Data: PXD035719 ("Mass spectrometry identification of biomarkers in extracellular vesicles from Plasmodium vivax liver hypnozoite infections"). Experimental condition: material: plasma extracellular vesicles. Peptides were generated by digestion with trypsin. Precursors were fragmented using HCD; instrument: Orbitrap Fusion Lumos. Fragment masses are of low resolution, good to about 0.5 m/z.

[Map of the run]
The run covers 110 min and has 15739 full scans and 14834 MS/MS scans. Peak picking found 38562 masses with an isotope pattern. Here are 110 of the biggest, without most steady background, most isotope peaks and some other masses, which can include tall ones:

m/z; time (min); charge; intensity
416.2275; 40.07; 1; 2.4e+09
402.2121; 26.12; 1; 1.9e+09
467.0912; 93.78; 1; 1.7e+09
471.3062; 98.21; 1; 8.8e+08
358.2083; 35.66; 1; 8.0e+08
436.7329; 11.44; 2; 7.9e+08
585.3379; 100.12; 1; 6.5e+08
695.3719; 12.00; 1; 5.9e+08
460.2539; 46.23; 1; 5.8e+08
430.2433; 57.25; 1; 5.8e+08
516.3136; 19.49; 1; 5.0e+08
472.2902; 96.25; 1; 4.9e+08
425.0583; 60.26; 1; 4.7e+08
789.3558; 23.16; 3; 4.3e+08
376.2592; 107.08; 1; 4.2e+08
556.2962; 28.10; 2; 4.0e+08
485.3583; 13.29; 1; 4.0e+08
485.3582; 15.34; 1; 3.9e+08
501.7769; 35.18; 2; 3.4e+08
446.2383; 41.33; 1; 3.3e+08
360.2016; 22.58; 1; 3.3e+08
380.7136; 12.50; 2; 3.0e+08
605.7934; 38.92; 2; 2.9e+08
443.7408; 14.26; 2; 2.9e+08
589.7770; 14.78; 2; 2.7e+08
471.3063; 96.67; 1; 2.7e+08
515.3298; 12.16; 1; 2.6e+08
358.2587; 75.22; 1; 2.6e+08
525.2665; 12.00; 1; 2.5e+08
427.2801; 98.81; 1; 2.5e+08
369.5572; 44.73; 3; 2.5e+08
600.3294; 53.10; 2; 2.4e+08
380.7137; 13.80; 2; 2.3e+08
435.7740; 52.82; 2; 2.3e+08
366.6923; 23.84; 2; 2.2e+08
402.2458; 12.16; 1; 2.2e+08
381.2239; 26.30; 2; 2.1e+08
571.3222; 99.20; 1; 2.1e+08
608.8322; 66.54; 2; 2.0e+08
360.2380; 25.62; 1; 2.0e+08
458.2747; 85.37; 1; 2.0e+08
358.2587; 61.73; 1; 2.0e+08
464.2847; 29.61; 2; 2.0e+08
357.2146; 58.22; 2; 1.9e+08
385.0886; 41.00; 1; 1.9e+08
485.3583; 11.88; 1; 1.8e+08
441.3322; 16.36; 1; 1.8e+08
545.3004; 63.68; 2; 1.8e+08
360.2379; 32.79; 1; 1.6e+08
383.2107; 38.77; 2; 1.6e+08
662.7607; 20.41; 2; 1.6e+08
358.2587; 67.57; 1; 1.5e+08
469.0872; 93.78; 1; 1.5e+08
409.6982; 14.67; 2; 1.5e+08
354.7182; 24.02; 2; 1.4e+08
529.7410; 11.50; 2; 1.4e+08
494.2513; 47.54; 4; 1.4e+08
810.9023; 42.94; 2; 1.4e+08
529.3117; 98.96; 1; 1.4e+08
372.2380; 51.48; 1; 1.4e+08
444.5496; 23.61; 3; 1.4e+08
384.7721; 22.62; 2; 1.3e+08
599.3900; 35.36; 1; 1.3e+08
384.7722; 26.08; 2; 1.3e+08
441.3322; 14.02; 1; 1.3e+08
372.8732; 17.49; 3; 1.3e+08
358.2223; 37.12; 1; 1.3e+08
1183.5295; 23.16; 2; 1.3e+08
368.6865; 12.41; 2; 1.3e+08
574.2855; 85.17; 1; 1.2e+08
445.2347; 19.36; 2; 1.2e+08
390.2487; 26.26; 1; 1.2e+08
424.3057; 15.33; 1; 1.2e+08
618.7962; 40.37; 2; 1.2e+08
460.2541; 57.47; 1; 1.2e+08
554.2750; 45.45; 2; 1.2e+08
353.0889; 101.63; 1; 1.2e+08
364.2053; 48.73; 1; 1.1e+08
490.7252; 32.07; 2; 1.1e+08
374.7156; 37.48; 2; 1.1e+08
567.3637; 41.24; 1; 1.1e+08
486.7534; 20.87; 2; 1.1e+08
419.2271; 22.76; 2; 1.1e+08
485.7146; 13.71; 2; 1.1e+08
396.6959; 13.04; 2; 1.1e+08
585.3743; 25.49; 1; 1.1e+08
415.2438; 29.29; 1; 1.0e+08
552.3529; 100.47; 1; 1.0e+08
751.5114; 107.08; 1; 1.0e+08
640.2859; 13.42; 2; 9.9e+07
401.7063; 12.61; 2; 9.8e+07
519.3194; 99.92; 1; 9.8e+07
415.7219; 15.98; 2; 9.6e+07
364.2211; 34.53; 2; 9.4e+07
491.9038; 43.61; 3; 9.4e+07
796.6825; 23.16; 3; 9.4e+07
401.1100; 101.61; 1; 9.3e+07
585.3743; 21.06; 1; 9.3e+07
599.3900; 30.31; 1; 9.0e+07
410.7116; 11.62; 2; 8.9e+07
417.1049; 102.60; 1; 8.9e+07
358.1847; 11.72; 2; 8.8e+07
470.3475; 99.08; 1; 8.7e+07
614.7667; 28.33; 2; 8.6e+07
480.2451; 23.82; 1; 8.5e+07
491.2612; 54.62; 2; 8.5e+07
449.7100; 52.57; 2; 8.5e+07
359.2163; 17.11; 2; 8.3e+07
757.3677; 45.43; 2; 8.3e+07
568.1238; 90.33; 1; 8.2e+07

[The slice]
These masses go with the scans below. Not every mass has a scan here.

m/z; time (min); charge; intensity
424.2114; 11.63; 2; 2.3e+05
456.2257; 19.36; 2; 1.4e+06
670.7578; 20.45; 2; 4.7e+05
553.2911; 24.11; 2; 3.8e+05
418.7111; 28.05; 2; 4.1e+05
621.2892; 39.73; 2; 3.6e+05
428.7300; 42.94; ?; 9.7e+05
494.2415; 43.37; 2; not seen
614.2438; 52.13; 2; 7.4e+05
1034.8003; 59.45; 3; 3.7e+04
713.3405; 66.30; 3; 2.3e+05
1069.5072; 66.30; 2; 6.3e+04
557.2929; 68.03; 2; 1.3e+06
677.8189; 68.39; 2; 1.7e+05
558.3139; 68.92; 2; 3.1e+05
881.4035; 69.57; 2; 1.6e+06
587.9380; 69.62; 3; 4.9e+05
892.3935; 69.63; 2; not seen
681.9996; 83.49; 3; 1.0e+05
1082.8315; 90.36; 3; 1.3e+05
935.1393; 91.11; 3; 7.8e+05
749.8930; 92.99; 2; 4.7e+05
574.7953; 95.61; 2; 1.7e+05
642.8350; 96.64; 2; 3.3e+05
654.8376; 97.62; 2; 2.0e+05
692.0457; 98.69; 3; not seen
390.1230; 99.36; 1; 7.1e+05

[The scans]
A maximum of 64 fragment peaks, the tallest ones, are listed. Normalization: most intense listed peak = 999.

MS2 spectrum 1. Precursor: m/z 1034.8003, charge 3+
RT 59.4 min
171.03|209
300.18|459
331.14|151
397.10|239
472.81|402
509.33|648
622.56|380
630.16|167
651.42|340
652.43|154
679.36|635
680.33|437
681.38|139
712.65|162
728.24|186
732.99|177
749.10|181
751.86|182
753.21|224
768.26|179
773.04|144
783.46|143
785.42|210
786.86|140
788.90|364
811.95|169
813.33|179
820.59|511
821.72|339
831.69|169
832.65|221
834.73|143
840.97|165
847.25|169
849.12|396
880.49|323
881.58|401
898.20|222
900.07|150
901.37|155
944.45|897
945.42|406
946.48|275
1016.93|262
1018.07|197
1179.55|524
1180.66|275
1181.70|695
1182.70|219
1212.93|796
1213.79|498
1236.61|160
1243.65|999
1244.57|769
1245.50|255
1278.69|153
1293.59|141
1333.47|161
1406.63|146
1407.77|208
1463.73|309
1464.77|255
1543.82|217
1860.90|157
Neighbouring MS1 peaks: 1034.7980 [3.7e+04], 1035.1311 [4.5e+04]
Fragment assignments: none made
Assignment: not identified

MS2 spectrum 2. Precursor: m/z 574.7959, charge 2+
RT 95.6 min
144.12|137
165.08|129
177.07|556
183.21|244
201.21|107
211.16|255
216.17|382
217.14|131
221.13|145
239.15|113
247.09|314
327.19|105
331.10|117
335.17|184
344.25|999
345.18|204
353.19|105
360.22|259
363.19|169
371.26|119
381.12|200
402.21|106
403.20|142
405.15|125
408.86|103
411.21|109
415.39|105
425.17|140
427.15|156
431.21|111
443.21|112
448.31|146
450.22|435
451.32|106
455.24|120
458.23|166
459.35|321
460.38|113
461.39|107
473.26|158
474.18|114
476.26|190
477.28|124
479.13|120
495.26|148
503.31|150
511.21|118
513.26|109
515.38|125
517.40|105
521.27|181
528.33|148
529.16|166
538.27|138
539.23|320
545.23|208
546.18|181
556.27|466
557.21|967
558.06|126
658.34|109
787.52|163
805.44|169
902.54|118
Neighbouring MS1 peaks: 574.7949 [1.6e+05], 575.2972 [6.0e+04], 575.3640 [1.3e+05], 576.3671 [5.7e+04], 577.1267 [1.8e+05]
Fragment assignments: 247.09 [y2] | 344.25 [y3] | 473.26 [y4] | 216.17 [b3] | 363.19 [b4] | 476.26 [b5] | 805.44 [b8] | 902.54 [b9] | 455.24 [y4-H2O] | 458.23 [b5-H2O] | 658.34 [b7-H2O] | 787.52 [b8-H2O] | 335.17 [a4]
Assignment: GTGFLSIEPLD [very strong]

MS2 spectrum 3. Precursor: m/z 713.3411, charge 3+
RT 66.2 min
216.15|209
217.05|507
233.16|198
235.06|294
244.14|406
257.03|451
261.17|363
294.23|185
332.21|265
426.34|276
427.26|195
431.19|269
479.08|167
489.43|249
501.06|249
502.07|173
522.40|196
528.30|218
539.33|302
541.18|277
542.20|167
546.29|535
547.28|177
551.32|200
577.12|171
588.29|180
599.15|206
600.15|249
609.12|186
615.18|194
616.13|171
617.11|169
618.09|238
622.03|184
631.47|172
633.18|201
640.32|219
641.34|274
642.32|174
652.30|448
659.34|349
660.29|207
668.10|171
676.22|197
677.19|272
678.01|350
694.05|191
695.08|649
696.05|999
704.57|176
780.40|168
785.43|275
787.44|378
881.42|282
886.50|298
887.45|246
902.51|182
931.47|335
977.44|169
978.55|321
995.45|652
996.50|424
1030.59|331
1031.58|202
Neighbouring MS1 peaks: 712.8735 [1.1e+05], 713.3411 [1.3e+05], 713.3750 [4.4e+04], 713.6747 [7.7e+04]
Fragment assignments: 294.23 [y2] | 551.32 [y4] | 652.30 [y5] | 780.40 [y6] | 881.42 [y7] | 995.45 [y8] | 261.17 [b2] | 332.21 [b3] | 431.19 [b4] | 546.29 [b5] | 659.34 [b6] | 787.44 [b7] | 902.51 [b8] | 1030.59 [b9] | 977.44 [y8-H2O] | 528.30 [b5-H2O] | 641.34 [b6-H2O] | 785.43 [b14-H2O 2+] | 233.16 [a2] | 547.28 [b5 isotope] | 1031.58 [b9 isotope]
Assignment: PYAVDLQDQINTQTQEM[Oxidation]K [very strong]

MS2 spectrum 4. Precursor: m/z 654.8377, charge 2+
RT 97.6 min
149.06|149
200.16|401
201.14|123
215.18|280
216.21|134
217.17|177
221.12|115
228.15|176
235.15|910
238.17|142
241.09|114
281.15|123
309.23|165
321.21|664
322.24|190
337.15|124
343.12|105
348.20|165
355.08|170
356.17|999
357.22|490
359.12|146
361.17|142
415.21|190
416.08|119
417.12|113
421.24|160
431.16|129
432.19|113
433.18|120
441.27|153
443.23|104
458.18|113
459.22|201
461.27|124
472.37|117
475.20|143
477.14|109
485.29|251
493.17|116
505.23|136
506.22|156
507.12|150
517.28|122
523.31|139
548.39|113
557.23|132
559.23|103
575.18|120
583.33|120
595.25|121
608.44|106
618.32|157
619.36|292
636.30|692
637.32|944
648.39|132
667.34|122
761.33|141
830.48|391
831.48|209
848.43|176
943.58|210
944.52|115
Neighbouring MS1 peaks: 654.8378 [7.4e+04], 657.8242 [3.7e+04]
Fragment assignments: 235.15 [y2] | 348.20 [y3] | 461.27 [y4] | 548.39 [y5] | 228.15 [b2] | 356.17 [b3] | 485.29 [b4] | 648.39 [b5] | 761.33 [b6] | 848.43 [b7] | 443.23 [y4-H2O] | 830.48 [b7-H2O] | 943.58 [b8-H2O] | 200.16 [a2] | 831.48 [b7-H2O isotope]
Assignment: NIQEYLSILTD [very strong]

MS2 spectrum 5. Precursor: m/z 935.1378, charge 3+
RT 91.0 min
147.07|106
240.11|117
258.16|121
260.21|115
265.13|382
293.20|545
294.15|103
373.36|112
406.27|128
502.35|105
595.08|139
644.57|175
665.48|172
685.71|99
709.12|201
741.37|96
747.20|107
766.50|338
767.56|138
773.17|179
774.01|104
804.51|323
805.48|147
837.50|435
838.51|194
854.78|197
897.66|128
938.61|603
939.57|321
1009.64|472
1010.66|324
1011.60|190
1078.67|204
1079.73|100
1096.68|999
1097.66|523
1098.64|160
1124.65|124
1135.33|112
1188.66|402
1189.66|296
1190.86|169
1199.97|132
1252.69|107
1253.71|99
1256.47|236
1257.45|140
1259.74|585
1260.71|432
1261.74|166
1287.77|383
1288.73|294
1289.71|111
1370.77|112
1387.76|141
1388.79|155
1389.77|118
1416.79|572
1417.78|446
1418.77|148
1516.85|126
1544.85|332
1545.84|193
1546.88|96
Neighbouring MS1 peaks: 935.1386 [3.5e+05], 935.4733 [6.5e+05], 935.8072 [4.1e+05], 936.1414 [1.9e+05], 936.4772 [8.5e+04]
Fragment assignments: 260.21 [y2] | 373.36 [y3] | 502.35 [y4] | 665.48 [y5] | 766.50 [y6] | 837.50 [y7] | 938.61 [y8] | 1009.64 [y9] | 1096.68 [y10] | 1259.74 [y11] | 1387.76 [y12] | 1516.85 [y13] | 1135.33 [y20 2+] | 1199.97 [y21 2+] | 1256.47 [y22 2+] | 293.20 [b2] | 406.27 [b3] | 804.51 [b6] | 1188.66 [b10] | 595.08 [b10 2+] | 1287.77 [b11] | 644.57 [b11 2+] | 1416.79 [b12] | 709.12 [b12 2+] | 1544.85 [b13] | 773.17 [b13 2+] | 854.78 [b14 2+] | 1370.77 [y12-NH3] | 265.13 [a2] | 147.07 [y1 or b2 2+] | 1078.67 [y19 2+ or y10-H2O] | 767.56 [y6 isotope] | 805.48 [b6 isotope] | 838.51 [y7 isotope] | 939.57 [y8 isotope] | 1010.66 [y9 isotope] | 1097.66 [y10 isotope] | 1189.66 [b10 isotope] | 1260.71 [y11 isotope] | 1288.73 [b11 isotope] | 1417.78 [b12 isotope] | 1545.84 [b13 isotope]
Assignment: YELELRPTGEVEQYSATATYELLK [very strong]

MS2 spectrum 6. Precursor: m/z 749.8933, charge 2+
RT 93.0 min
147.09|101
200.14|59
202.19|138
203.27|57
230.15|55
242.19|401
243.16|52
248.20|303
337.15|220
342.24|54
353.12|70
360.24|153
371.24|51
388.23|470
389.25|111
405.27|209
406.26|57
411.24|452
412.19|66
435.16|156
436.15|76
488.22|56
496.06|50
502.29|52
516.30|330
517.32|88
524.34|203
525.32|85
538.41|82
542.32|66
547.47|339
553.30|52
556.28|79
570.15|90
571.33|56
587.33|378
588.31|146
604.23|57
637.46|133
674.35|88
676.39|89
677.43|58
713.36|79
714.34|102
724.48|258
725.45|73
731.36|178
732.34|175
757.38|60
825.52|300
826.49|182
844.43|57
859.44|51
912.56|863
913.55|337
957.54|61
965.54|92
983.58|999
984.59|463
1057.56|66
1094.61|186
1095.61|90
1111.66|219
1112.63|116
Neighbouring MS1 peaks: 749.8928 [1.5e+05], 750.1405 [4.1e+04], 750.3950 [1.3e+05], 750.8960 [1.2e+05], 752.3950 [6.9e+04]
Fragment assignments: 147.09 [y1] | 248.20 [y2] | 411.24 [y3] | 524.34 [y4] | 637.46 [y5] | 724.48 [y6] | 825.52 [y7] | 912.56 [y8] | 983.58 [y9] | 1111.66 [y10] | 556.28 [y10 2+] | 388.23 [b3] | 516.30 [b4] | 587.33 [b5] | 674.35 [b6] | 230.15 [y2-H2O] | 965.54 [y9-H2O] | 1094.61 [y10-NH3] | 547.47 [y10-H2O 2+] | 371.24 [b3-NH3] | 570.15 [b5-NH3] | 757.38 [b7-H2O] | 844.43 [b8-H2O] | 957.54 [b9-H2O] | 360.24 [a3] | 488.22 [a4] | 389.25 [b3 isotope] | 412.19 [y3 isotope] | 517.32 [b4 isotope] | 525.32 [y4 isotope] | 588.31 [b5 isotope] | 725.45 [y6 isotope] | 826.49 [y7 isotope] | 913.55 [y8 isotope] | 984.59 [y9 isotope] | 1095.61 [y10-NH3 isotope] | 1112.63 [y10 isotope]
Assignment: [Gln->pyro-Glu]-QYLQASTSLLYTK [very strong]

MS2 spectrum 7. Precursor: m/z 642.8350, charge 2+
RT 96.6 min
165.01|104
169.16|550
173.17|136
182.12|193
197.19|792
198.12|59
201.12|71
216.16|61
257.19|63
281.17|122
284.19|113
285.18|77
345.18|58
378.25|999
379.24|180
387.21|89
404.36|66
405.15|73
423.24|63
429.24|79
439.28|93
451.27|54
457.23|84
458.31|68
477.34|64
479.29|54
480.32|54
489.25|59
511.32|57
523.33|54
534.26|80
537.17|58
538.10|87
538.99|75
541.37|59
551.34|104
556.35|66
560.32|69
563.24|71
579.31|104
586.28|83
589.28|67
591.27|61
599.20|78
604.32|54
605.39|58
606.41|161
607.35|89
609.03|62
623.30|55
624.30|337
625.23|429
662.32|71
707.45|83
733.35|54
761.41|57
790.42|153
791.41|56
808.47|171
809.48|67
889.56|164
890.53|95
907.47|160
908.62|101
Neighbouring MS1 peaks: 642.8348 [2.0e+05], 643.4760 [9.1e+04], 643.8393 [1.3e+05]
Fragment assignments: 182.12 [y1] | 281.17 [y2] | 378.25 [y3] | 477.34 [y4] | 534.26 [y5] | 201.12 [b2] | 457.23 [b5] | 604.32 [b6] | 808.47 [b8] | 907.47 [b9] | 439.28 [b5-H2O] | 586.28 [b6-H2O] | 733.35 [b7-H2O] | 790.42 [b8-H2O] | 889.56 [b9-H2O] | 173.17 [a2] | 429.24 [a5] | 379.24 [y3 isotope] | 809.48 [b8 isotope] | 890.53 [b9-H2O isotope] | 908.62 [b9 isotope]
Assignment: TVQGAFFGVPVY [very strong]

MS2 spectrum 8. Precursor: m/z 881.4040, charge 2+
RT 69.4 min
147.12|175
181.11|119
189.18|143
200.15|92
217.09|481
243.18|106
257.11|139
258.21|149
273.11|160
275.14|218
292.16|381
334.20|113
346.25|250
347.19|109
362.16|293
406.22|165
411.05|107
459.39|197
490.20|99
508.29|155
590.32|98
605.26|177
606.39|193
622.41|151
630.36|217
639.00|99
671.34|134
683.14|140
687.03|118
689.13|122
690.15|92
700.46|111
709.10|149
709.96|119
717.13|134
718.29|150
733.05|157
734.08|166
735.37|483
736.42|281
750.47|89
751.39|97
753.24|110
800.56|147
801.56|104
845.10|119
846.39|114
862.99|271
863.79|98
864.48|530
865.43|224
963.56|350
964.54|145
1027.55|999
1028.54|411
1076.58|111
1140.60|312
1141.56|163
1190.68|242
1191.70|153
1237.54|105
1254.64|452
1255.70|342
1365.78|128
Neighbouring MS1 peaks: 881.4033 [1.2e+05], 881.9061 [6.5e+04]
Fragment assignments: 147.12 [y1] | 275.14 [y2] | 346.25 [y3] | 459.39 [y4] | 606.39 [y5] | 864.48 [y7] | 1027.55 [y8] | 1140.60 [y9] | 1254.64 [y10] | 217.09 [b2] | 508.29 [b4] | 622.41 [b5] | 257.11 [y2-H2O] | 258.21 [y2-NH3] | 846.39 [y7-H2O] | 362.16 [b3-H2O] | 490.20 [b4-H2O] | 605.26 [b5-NH3] | 718.29 [b6-NH3] | 189.18 [a2] | 735.37 [y6 or b6] | 865.43 [y7 isotope] | 1028.54 [y8 isotope] | 1141.56 [y9 isotope] | 1255.70 [y10 isotope]
Assignment: DTYQNLYEEM[Oxidation]LAQK [very strong]

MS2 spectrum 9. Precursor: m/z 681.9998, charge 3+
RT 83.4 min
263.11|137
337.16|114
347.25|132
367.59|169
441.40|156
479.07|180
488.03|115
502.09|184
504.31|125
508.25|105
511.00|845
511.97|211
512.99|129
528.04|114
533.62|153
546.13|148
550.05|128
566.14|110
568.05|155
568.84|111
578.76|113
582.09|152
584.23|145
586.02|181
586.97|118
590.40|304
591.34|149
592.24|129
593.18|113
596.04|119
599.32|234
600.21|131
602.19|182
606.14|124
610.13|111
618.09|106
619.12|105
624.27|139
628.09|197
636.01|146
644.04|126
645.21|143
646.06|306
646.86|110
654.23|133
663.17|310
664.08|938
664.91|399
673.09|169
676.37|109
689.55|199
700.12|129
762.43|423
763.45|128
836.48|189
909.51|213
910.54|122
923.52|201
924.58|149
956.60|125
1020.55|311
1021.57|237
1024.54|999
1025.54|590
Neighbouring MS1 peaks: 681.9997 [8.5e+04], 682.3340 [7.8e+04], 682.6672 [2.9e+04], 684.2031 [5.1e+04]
Fragment assignments: 347.25 [y3] | 590.40 [y5] | 689.55 [y6] | 836.48 [y7] | 923.52 [y8] | 1020.55 [y9] | 511.00 [y9 2+] | 599.32 [b5] | 762.43 [b6] | 909.51 [b7] | 1024.54 [b8] | 676.37 [parent-H2O 3+] | 591.34 [y5 isotope] | 763.45 [b6 isotope] | 910.54 [b7 isotope] | 924.58 [y8 isotope] | 1021.57 [y9 isotope] | 1025.54 [b8 isotope]
Assignment: ALREEYFDPSM[Oxidation]VGWTVK [very strong]

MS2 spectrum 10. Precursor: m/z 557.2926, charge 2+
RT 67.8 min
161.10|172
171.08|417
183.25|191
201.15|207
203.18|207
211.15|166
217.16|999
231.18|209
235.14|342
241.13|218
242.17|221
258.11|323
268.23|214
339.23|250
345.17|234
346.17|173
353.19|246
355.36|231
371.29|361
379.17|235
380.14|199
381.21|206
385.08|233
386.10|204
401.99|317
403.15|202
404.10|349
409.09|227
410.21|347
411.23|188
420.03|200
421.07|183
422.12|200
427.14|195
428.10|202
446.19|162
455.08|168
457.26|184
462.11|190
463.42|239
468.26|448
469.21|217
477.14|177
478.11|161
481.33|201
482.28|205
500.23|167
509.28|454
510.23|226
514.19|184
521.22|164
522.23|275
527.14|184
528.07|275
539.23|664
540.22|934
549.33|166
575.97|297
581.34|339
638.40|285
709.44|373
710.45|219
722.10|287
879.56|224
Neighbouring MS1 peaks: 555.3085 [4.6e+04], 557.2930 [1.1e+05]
Fragment assignments: 235.14 [y2] | 171.08 [b2] | 268.23 [b3] | 381.21 [b4] | 509.28 [b6] | 638.40 [b7] | 879.56 [b9] | 345.17 [y3-H2O] | 353.19 [a4]
Assignment: VAPLGAELQES [strong]

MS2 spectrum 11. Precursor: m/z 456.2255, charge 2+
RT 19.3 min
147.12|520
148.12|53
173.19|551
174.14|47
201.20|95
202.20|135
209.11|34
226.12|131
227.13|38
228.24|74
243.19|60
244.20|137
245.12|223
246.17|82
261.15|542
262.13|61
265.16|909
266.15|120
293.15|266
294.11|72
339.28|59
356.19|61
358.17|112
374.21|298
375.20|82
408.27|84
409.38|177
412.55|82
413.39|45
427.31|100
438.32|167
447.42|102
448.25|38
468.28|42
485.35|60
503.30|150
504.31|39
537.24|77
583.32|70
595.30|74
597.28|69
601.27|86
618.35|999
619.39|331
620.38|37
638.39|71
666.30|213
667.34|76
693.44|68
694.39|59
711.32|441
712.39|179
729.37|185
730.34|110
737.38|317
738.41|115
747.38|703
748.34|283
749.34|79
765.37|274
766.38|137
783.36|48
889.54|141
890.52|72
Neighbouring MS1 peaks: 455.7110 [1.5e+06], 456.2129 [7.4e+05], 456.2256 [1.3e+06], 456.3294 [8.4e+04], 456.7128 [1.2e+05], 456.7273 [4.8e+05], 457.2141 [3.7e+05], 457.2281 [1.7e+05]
Fragment assignments: 147.12 [y1] | 468.28 [y4] | 597.28 [y5] | 711.32 [y6] | 356.19 [y6 2+] | 201.20 [b2] | 595.30 [b5] | 666.30 [b6] | 765.37 [b7] | 228.24 [y2-H2O] | 693.44 [y6-H2O] | 427.31 [b4-NH3] | 747.38 [b7-H2O] | 173.19 [a2] | 638.39 [a6] | 447.42 [parent-H2O 2+] | 667.34 [b6 isotope] | 712.39 [y6 isotope] | 766.38 [b7 isotope]
Assignment: SLNEEAVK with a sodium ion in place of a proton (+21.982 Da) (unlocalised) [strong]

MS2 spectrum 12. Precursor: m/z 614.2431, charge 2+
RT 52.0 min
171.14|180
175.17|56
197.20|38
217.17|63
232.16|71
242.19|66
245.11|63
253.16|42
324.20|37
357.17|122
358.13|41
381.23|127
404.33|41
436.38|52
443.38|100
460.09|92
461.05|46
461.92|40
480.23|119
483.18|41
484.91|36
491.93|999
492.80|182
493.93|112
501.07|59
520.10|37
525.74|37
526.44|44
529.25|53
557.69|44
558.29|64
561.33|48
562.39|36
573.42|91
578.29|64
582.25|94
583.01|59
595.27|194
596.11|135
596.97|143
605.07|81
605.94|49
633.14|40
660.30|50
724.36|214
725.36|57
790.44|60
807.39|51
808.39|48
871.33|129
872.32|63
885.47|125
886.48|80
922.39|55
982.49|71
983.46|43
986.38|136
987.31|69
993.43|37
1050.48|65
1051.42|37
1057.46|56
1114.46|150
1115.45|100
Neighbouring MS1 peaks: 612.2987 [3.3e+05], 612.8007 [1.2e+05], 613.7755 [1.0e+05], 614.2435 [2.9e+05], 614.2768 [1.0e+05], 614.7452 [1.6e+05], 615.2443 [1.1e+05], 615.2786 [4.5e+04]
Fragment assignments: 175.17 [y1] | 232.16 [y2] | 381.23 [y3] | 480.23 [y4] | 595.27 [y5] | 724.36 [y6] | 871.33 [y7] | 436.38 [y7 2+] | 986.38 [y8] | 1057.46 [y9] | 529.25 [y9 2+] | 1114.46 [y10] | 557.69 [y10 2+] | 171.14 [b2] | 242.19 [b3] | 357.17 [b4] | 633.14 [b6] | 578.29 [y5-NH3] | 605.07 [parent-H2O 2+] | 358.13 [b4 isotope] | 725.36 [y6 isotope] | 872.32 [y7 isotope] | 987.31 [y8 isotope] | 1115.45 [y10 isotope]
Assignment: LGADM[+15.9949]EDVC[+45.9877]GR [strong]

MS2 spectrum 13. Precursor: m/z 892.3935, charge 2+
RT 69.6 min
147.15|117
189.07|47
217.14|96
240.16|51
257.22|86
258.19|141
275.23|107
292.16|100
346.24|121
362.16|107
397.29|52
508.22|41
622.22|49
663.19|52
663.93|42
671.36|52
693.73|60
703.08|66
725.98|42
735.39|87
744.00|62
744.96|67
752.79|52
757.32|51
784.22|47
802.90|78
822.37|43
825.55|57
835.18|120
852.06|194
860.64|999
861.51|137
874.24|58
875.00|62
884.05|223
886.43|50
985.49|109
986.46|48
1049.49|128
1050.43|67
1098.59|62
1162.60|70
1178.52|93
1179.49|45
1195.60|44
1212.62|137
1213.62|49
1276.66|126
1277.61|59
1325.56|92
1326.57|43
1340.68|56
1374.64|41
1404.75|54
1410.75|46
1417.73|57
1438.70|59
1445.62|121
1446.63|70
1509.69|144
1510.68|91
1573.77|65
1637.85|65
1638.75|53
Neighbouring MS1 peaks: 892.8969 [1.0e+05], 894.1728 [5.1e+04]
Relative to scan 8, this peptide measures about 21.98 Da heavier. The peaks in common include scan 8's b2, b4, b5, y1, y2 and y3. Moved by the same mass: that scan's y7 to 886.43, y9 to 1162.60, y10 to 1276.66.
Fragment assignments: 147.15 [y1] | 275.23 [y2] | 346.24 [y3] | 886.43 [y7] | 1162.60 [y9] | 1276.66 [y10] | 1404.75 [y11] | 703.08 [y11 2+] | 835.18 [y13 2+] | 217.14 [b2] | 508.22 [b4] | 622.22 [b5] | 1178.52 [b9] | 1325.56 [b10] | 1438.70 [b11] | 1509.69 [b12] | 1637.85 [b13] | 257.22 [y2-H2O] | 258.19 [y2-NH3] | 362.16 [b3-H2O] | 189.07 [a2] | 735.39 [b6 or y6] | 1049.49 [y8 or b8] | 1179.49 [b9 isotope] | 1277.61 [y10 isotope] | 1326.57 [b10 isotope] | 1510.68 [b12 isotope] | 1638.75 [b13 isotope]
Assignment: DTYQNLYEEM[Oxidation]LAQK, carrying a sodium ion in place of a proton (+21.982 Da) at an undetermined site [strong]

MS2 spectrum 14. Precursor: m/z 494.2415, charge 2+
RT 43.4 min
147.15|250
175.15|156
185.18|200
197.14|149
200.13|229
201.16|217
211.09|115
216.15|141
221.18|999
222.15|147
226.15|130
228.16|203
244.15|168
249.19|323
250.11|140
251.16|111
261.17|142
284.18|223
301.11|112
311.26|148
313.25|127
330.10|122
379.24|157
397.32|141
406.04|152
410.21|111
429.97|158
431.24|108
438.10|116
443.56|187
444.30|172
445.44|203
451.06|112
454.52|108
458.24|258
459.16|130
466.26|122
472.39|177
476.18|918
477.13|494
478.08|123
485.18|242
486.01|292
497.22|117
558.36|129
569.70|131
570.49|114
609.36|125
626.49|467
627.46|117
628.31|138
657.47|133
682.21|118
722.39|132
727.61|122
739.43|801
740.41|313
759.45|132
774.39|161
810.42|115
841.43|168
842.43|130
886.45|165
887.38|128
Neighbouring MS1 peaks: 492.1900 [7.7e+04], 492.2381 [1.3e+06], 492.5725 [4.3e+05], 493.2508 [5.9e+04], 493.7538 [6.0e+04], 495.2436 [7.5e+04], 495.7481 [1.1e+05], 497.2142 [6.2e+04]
Fragment assignments: 147.15 [y1] | 261.17 [y2] | 626.49 [y5] | 739.43 [y6] | 886.45 [y7] | 249.19 [b2] | 628.31 [b5] | 841.43 [b7] | 244.15 [y2-NH3] | 458.24 [y4-NH3] | 722.39 [y6-NH3] | 221.18 [a2] | 627.46 [y5 isotope] | 740.41 [y6 isotope]
Assignment: TFIEDVNK plus a sodium ion in place of a proton (+21.982 Da), site not determined [strong]

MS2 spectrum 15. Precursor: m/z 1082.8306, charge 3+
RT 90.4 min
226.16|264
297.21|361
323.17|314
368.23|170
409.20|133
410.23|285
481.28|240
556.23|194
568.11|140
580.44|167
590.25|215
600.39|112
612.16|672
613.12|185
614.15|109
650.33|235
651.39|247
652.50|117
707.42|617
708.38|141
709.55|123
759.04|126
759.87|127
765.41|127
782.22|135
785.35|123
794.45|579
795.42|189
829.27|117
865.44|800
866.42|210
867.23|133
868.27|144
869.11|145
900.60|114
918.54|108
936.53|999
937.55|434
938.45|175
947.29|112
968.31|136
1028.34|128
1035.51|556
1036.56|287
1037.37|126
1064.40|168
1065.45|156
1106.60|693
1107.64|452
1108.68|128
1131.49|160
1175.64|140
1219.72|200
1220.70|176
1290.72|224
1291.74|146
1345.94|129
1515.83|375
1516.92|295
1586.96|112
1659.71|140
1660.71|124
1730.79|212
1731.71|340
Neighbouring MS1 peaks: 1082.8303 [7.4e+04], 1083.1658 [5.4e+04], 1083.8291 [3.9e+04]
Fragment assignments: 409.20 [y3] | 650.33 [y6] | 707.42 [y7] | 794.45 [y8] | 865.44 [y9] | 936.53 [y10] | 1035.51 [y11] | 1106.60 [y12] | 1219.72 [y13] | 1290.72 [y14] | 1515.83 [y16] | 1586.96 [y17] | 900.60 [y20 2+] | 1345.94 [y27 2+] | 297.21 [b2] | 918.54 [y10-H2O] | 829.27 [b6 or b14 2+] | 708.38 [y7 isotope] | 795.42 [y8 isotope] | 866.42 [y9 isotope] | 937.55 [y10 isotope] | 1036.56 [y11 isotope] | 1107.64 [y12 isotope] | 1220.70 [y13 isotope] | 1291.74 [y14 isotope] | 1516.92 [y16 isotope]
Assignment: FC[+45.9877]QEFQHYPAM[+15.9949]GGVAPQALAVAASGPGSSFR as its M+3 isotope [very weak]; or FC[+45.9877]QEFQ[+0.9840]HYPAM[+15.9949]GGVAPQALAVAASGPGSSFR as its M+2 isotope [very weak]; or FC[+45.9877]QEFQHYPAM[+15.9949]GGVAPQ[+0.9840]ALAVAASGPGSSFR as its M+2 isotope [very weak]; or FC[+45.9877]Q[+0.9840]EFQHYPAM[+15.9949]GGVAPQALAVAASGPGSSFR as its M+2 isotope [very weak]
The 1 Da shift has two readings: isotope or deamidation.

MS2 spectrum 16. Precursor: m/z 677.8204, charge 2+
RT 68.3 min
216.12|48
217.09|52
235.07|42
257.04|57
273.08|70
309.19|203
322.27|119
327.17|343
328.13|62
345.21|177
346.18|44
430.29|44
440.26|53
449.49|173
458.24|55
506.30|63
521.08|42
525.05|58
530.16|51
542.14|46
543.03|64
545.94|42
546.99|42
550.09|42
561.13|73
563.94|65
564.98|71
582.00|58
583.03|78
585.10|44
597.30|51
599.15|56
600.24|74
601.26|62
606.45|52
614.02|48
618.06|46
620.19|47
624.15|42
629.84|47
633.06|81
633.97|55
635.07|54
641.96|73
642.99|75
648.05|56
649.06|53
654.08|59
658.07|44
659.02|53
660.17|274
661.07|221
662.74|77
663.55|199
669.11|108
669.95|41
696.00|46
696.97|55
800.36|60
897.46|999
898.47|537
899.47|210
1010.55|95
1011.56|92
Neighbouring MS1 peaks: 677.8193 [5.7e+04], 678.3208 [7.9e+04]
Fragment assignments: 322.27 [y2] | 600.24 [y4] | 800.36 [y6] | 897.46 [y7] | 449.49 [y7 2+] | 1010.55 [y8] | 217.09 [b2] | 345.21 [b3] | 458.24 [b4] | 327.17 [b3-H2O] | 440.26 [b4-H2O] | 430.29 [a4] | 669.11 [parent-H2O 2+] | 898.47 [y7 isotope]
Assignment: ESQLPTVM[Dioxidation]DFR [strong]

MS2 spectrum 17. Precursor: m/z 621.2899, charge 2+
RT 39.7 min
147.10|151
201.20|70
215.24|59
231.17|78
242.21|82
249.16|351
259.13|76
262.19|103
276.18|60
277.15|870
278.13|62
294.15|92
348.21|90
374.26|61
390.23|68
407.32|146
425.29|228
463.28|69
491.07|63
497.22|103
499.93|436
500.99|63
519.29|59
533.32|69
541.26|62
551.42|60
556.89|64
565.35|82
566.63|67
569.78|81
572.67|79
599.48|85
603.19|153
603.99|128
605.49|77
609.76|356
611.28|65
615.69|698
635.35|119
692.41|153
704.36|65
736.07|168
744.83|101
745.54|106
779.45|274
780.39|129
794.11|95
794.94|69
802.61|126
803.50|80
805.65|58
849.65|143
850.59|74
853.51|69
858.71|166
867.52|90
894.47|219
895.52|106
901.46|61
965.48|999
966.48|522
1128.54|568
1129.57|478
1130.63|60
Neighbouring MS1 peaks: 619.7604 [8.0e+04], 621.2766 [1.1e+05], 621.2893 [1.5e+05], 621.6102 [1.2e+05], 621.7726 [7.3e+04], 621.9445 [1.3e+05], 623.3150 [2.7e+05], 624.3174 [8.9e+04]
Fragment assignments: 147.10 [y1] | 262.19 [y2] | 425.29 [y3] | 635.35 [y5] | 692.41 [y6] | 779.45 [y7] | 390.23 [y7 2+] | 894.47 [y8] | 965.48 [y9] | 1128.54 [y10] | 277.15 [b2] | 348.21 [b3] | 463.28 [b4] | 704.36 [b7] | 407.32 [y3-H2O] | 259.13 [b2-H2O] | 249.16 [a2] | 780.39 [y7 isotope] | 895.52 [y8 isotope] | 966.48 [y9 isotope] | 1129.57 [y10 isotope]
Assignment: IM[Dioxidation]ADSGPIYDK [strong]

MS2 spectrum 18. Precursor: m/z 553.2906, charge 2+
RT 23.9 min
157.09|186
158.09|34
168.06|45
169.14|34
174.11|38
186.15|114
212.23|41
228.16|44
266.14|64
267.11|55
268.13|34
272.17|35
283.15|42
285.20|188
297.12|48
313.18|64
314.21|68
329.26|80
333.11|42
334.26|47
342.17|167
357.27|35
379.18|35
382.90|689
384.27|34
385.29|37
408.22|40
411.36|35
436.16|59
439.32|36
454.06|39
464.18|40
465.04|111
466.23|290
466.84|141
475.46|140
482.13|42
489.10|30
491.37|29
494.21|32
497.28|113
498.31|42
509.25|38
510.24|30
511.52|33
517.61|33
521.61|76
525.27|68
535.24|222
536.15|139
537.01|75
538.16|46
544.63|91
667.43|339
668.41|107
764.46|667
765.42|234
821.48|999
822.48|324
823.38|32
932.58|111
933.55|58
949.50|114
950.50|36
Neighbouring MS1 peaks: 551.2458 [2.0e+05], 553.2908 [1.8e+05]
Fragment assignments: none made
Assignment: no reliable match

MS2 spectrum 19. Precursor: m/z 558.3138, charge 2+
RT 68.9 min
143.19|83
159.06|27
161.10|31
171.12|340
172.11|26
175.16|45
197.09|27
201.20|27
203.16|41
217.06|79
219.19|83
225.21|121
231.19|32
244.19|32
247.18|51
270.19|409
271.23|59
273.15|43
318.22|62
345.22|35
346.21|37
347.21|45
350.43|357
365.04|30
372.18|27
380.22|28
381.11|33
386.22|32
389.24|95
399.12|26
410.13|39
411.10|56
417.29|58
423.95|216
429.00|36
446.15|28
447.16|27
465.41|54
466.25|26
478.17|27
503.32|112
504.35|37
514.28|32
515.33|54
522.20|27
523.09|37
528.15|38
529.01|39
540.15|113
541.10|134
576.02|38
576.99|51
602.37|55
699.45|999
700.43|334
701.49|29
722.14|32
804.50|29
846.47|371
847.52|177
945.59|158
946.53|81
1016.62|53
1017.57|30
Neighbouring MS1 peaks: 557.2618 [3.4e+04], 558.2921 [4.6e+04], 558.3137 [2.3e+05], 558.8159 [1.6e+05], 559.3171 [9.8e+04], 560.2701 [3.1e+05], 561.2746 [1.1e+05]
Fragment assignments: 175.16 [y1] | 347.21 [y3] | 446.15 [y4] | 503.32 [y5] | 602.37 [y6] | 699.45 [y7] | 350.43 [y7 2+] | 846.47 [y8] | 423.95 [y8 2+] | 945.59 [y9] | 1016.62 [y10] | 171.12 [b2] | 270.19 [b3] | 417.29 [b4] | 514.28 [b5] | 273.15 [y2-NH3] | 143.19 [a2] | 389.24 [a4] | 504.35 [y5 isotope] | 700.43 [y7 isotope] | 847.52 [y8 isotope] | 946.53 [y9 isotope] | 1017.57 [y10 isotope]
Assignment: VAVFPVGVGDR [very strong]

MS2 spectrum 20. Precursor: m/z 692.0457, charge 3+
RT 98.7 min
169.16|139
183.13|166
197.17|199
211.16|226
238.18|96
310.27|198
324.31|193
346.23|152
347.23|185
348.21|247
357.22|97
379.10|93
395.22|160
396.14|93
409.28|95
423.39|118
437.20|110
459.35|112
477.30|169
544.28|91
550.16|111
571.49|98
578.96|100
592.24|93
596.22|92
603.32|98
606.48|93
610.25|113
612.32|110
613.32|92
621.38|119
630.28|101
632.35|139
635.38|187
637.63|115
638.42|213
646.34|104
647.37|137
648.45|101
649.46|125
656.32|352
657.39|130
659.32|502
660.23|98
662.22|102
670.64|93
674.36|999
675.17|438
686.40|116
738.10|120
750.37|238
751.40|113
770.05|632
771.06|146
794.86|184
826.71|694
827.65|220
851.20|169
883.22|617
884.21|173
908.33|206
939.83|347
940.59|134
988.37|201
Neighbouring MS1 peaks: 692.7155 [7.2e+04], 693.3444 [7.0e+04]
Fragment assignments: none made
Assignment: no reliable match

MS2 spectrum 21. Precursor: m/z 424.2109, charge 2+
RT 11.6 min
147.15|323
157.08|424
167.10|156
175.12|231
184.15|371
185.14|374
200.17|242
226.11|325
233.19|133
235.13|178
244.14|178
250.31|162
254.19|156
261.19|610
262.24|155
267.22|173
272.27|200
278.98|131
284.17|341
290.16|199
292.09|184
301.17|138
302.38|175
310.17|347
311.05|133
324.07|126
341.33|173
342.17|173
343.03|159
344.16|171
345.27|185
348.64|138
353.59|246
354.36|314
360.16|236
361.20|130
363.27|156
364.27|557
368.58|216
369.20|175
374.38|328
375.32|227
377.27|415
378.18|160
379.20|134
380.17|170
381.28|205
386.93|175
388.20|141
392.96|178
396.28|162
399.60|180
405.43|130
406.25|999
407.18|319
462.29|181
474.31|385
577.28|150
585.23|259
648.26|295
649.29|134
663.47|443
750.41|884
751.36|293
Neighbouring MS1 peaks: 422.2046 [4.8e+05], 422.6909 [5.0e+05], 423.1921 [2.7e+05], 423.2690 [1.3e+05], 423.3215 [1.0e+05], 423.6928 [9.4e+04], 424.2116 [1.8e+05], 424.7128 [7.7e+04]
Fragment assignments: 147.15 [y1] | 261.19 [y2] | 374.38 [y3] | 663.47 [y6] | 750.41 [y7] | 185.14 [b2] | 272.27 [b3] | 474.31 [b5] | 167.10 [b2-H2O] | 254.19 [b3-H2O] | 157.08 [a2] | 244.14 [a3 or y2-NH3] | 751.36 [y7 isotope]
Assignment: PSSSDINK [very strong]

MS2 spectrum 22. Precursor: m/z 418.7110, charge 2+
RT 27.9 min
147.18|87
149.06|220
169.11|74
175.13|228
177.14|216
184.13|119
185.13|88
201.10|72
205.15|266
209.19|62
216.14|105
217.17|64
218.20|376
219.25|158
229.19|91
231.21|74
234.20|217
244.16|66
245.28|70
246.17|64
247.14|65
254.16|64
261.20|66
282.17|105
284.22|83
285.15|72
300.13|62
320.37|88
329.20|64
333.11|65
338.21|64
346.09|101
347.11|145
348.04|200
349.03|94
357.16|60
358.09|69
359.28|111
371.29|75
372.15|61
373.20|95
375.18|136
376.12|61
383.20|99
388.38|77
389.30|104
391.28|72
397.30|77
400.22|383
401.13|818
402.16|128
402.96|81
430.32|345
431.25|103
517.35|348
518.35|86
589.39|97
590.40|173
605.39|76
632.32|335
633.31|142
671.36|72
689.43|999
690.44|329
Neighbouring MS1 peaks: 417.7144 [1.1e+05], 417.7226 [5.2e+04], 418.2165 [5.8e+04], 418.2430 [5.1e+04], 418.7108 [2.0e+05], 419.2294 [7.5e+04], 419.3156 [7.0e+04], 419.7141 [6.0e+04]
Fragment assignments: 147.18 [y1] | 234.20 [y2] | 333.11 [y3] | 430.32 [y4] | 517.35 [y5] | 632.32 [y6] | 689.43 [y7] | 205.15 [b2] | 671.36 [y7-H2O] | 177.14 [a2] | 431.25 [y4 isotope] | 518.35 [y5 isotope] | 633.31 [y6 isotope]
Assignment: FGN[Deamidated]SPVSK [very strong]

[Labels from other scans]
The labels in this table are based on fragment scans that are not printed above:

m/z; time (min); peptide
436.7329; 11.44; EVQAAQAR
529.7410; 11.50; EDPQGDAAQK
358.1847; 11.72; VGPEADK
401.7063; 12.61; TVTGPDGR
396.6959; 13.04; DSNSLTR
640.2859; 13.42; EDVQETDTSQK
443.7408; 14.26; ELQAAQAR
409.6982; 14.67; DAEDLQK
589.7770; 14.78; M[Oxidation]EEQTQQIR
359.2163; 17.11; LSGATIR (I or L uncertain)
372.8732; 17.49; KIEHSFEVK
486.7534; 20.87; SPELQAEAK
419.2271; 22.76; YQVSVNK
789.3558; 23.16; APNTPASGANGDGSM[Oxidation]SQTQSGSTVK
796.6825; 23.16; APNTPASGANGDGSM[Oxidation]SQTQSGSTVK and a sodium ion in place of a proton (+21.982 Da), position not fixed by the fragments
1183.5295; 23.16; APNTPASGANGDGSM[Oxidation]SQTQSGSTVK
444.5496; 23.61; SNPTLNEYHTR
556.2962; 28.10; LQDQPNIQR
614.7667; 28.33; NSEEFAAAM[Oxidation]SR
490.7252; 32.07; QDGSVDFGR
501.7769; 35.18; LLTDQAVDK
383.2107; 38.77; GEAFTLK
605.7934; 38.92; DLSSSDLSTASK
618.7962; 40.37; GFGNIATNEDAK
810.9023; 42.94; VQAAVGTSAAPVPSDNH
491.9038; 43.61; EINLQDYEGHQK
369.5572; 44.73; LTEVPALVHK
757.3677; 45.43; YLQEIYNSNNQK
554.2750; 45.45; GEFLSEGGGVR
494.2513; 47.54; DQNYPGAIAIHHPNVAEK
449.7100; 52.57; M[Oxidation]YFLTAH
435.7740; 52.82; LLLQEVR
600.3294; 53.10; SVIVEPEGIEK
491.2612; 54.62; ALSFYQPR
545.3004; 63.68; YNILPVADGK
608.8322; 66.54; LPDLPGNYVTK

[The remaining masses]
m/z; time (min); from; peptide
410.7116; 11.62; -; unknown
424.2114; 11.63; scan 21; PSSSDINK
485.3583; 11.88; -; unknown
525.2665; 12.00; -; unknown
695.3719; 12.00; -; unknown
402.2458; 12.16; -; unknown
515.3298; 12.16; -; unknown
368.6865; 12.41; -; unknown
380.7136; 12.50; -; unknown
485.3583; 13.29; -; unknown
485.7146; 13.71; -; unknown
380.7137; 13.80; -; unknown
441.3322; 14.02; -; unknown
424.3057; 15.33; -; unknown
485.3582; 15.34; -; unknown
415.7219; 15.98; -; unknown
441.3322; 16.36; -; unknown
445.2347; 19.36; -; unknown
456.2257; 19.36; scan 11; SLNEEAVK, carrying a sodium ion in place of a proton (+21.982 Da) at an undetermined site
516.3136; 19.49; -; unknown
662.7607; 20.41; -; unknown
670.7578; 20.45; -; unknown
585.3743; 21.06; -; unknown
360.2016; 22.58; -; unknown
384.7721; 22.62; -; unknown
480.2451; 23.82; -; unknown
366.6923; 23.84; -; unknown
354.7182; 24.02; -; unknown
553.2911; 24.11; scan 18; unknown
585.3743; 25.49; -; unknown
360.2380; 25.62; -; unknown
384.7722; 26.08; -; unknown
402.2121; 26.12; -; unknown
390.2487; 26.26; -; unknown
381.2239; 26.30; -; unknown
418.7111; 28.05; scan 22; FGN[Deamidated]SPVSK
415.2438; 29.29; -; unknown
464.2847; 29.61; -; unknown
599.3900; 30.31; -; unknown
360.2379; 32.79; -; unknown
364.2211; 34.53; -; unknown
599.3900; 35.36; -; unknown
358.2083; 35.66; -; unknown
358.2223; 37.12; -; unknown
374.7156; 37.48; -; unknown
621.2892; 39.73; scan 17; IM[Dioxidation]ADSGPIYDK
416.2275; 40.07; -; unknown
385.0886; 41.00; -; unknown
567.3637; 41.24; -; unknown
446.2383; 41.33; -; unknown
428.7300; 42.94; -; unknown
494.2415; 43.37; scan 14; TFIEDVNK with a sodium ion in place of a proton (+21.982 Da); the site is not settled
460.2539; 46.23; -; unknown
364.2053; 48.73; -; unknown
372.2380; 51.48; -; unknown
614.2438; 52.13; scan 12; LGADM[+15.9949]EDVC[+45.9877]GR
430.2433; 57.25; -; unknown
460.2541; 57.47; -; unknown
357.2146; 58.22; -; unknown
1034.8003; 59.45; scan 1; unknown
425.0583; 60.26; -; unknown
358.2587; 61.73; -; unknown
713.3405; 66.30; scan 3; PYAVDLQDQINTQTQEM[Oxidation]K
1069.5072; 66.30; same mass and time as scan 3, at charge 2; PYAVDLQDQINTQTQEM[Oxidation]K
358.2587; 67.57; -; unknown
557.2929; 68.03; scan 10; VAPLGAELQES
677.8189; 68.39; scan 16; ESQLPTVM[Dioxidation]DFR
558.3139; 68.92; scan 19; VAVFPVGVGDR
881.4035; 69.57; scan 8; DTYQNLYEEM[Oxidation]LAQK
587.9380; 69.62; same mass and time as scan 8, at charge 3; DTYQNLYEEM[Oxidation]LAQK
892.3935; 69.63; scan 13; DTYQNLYEEM[Oxidation]LAQK and a sodium ion in place of a proton (+21.982 Da), position not fixed by the fragments
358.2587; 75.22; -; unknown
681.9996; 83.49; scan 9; ALREEYFDPSM[Oxidation]VGWTVK
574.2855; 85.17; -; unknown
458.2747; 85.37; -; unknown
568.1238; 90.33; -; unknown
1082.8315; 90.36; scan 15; FC[+45.9877]QEFQHYPAM[+15.9949]GGVAPQALAVAASGPGSSFR as its M+3 isotope (uncertain)
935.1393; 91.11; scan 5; YELELRPTGEVEQYSATATYELLK
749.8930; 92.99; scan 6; [Gln->pyro-Glu]-QYLQASTSLLYTK
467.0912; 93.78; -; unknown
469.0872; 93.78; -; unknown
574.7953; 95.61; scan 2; GTGFLSIEPLD
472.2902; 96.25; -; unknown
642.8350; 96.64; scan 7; TVQGAFFGVPVY
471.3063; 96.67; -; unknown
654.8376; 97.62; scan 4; NIQEYLSILTD
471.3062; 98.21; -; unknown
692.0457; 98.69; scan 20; unknown
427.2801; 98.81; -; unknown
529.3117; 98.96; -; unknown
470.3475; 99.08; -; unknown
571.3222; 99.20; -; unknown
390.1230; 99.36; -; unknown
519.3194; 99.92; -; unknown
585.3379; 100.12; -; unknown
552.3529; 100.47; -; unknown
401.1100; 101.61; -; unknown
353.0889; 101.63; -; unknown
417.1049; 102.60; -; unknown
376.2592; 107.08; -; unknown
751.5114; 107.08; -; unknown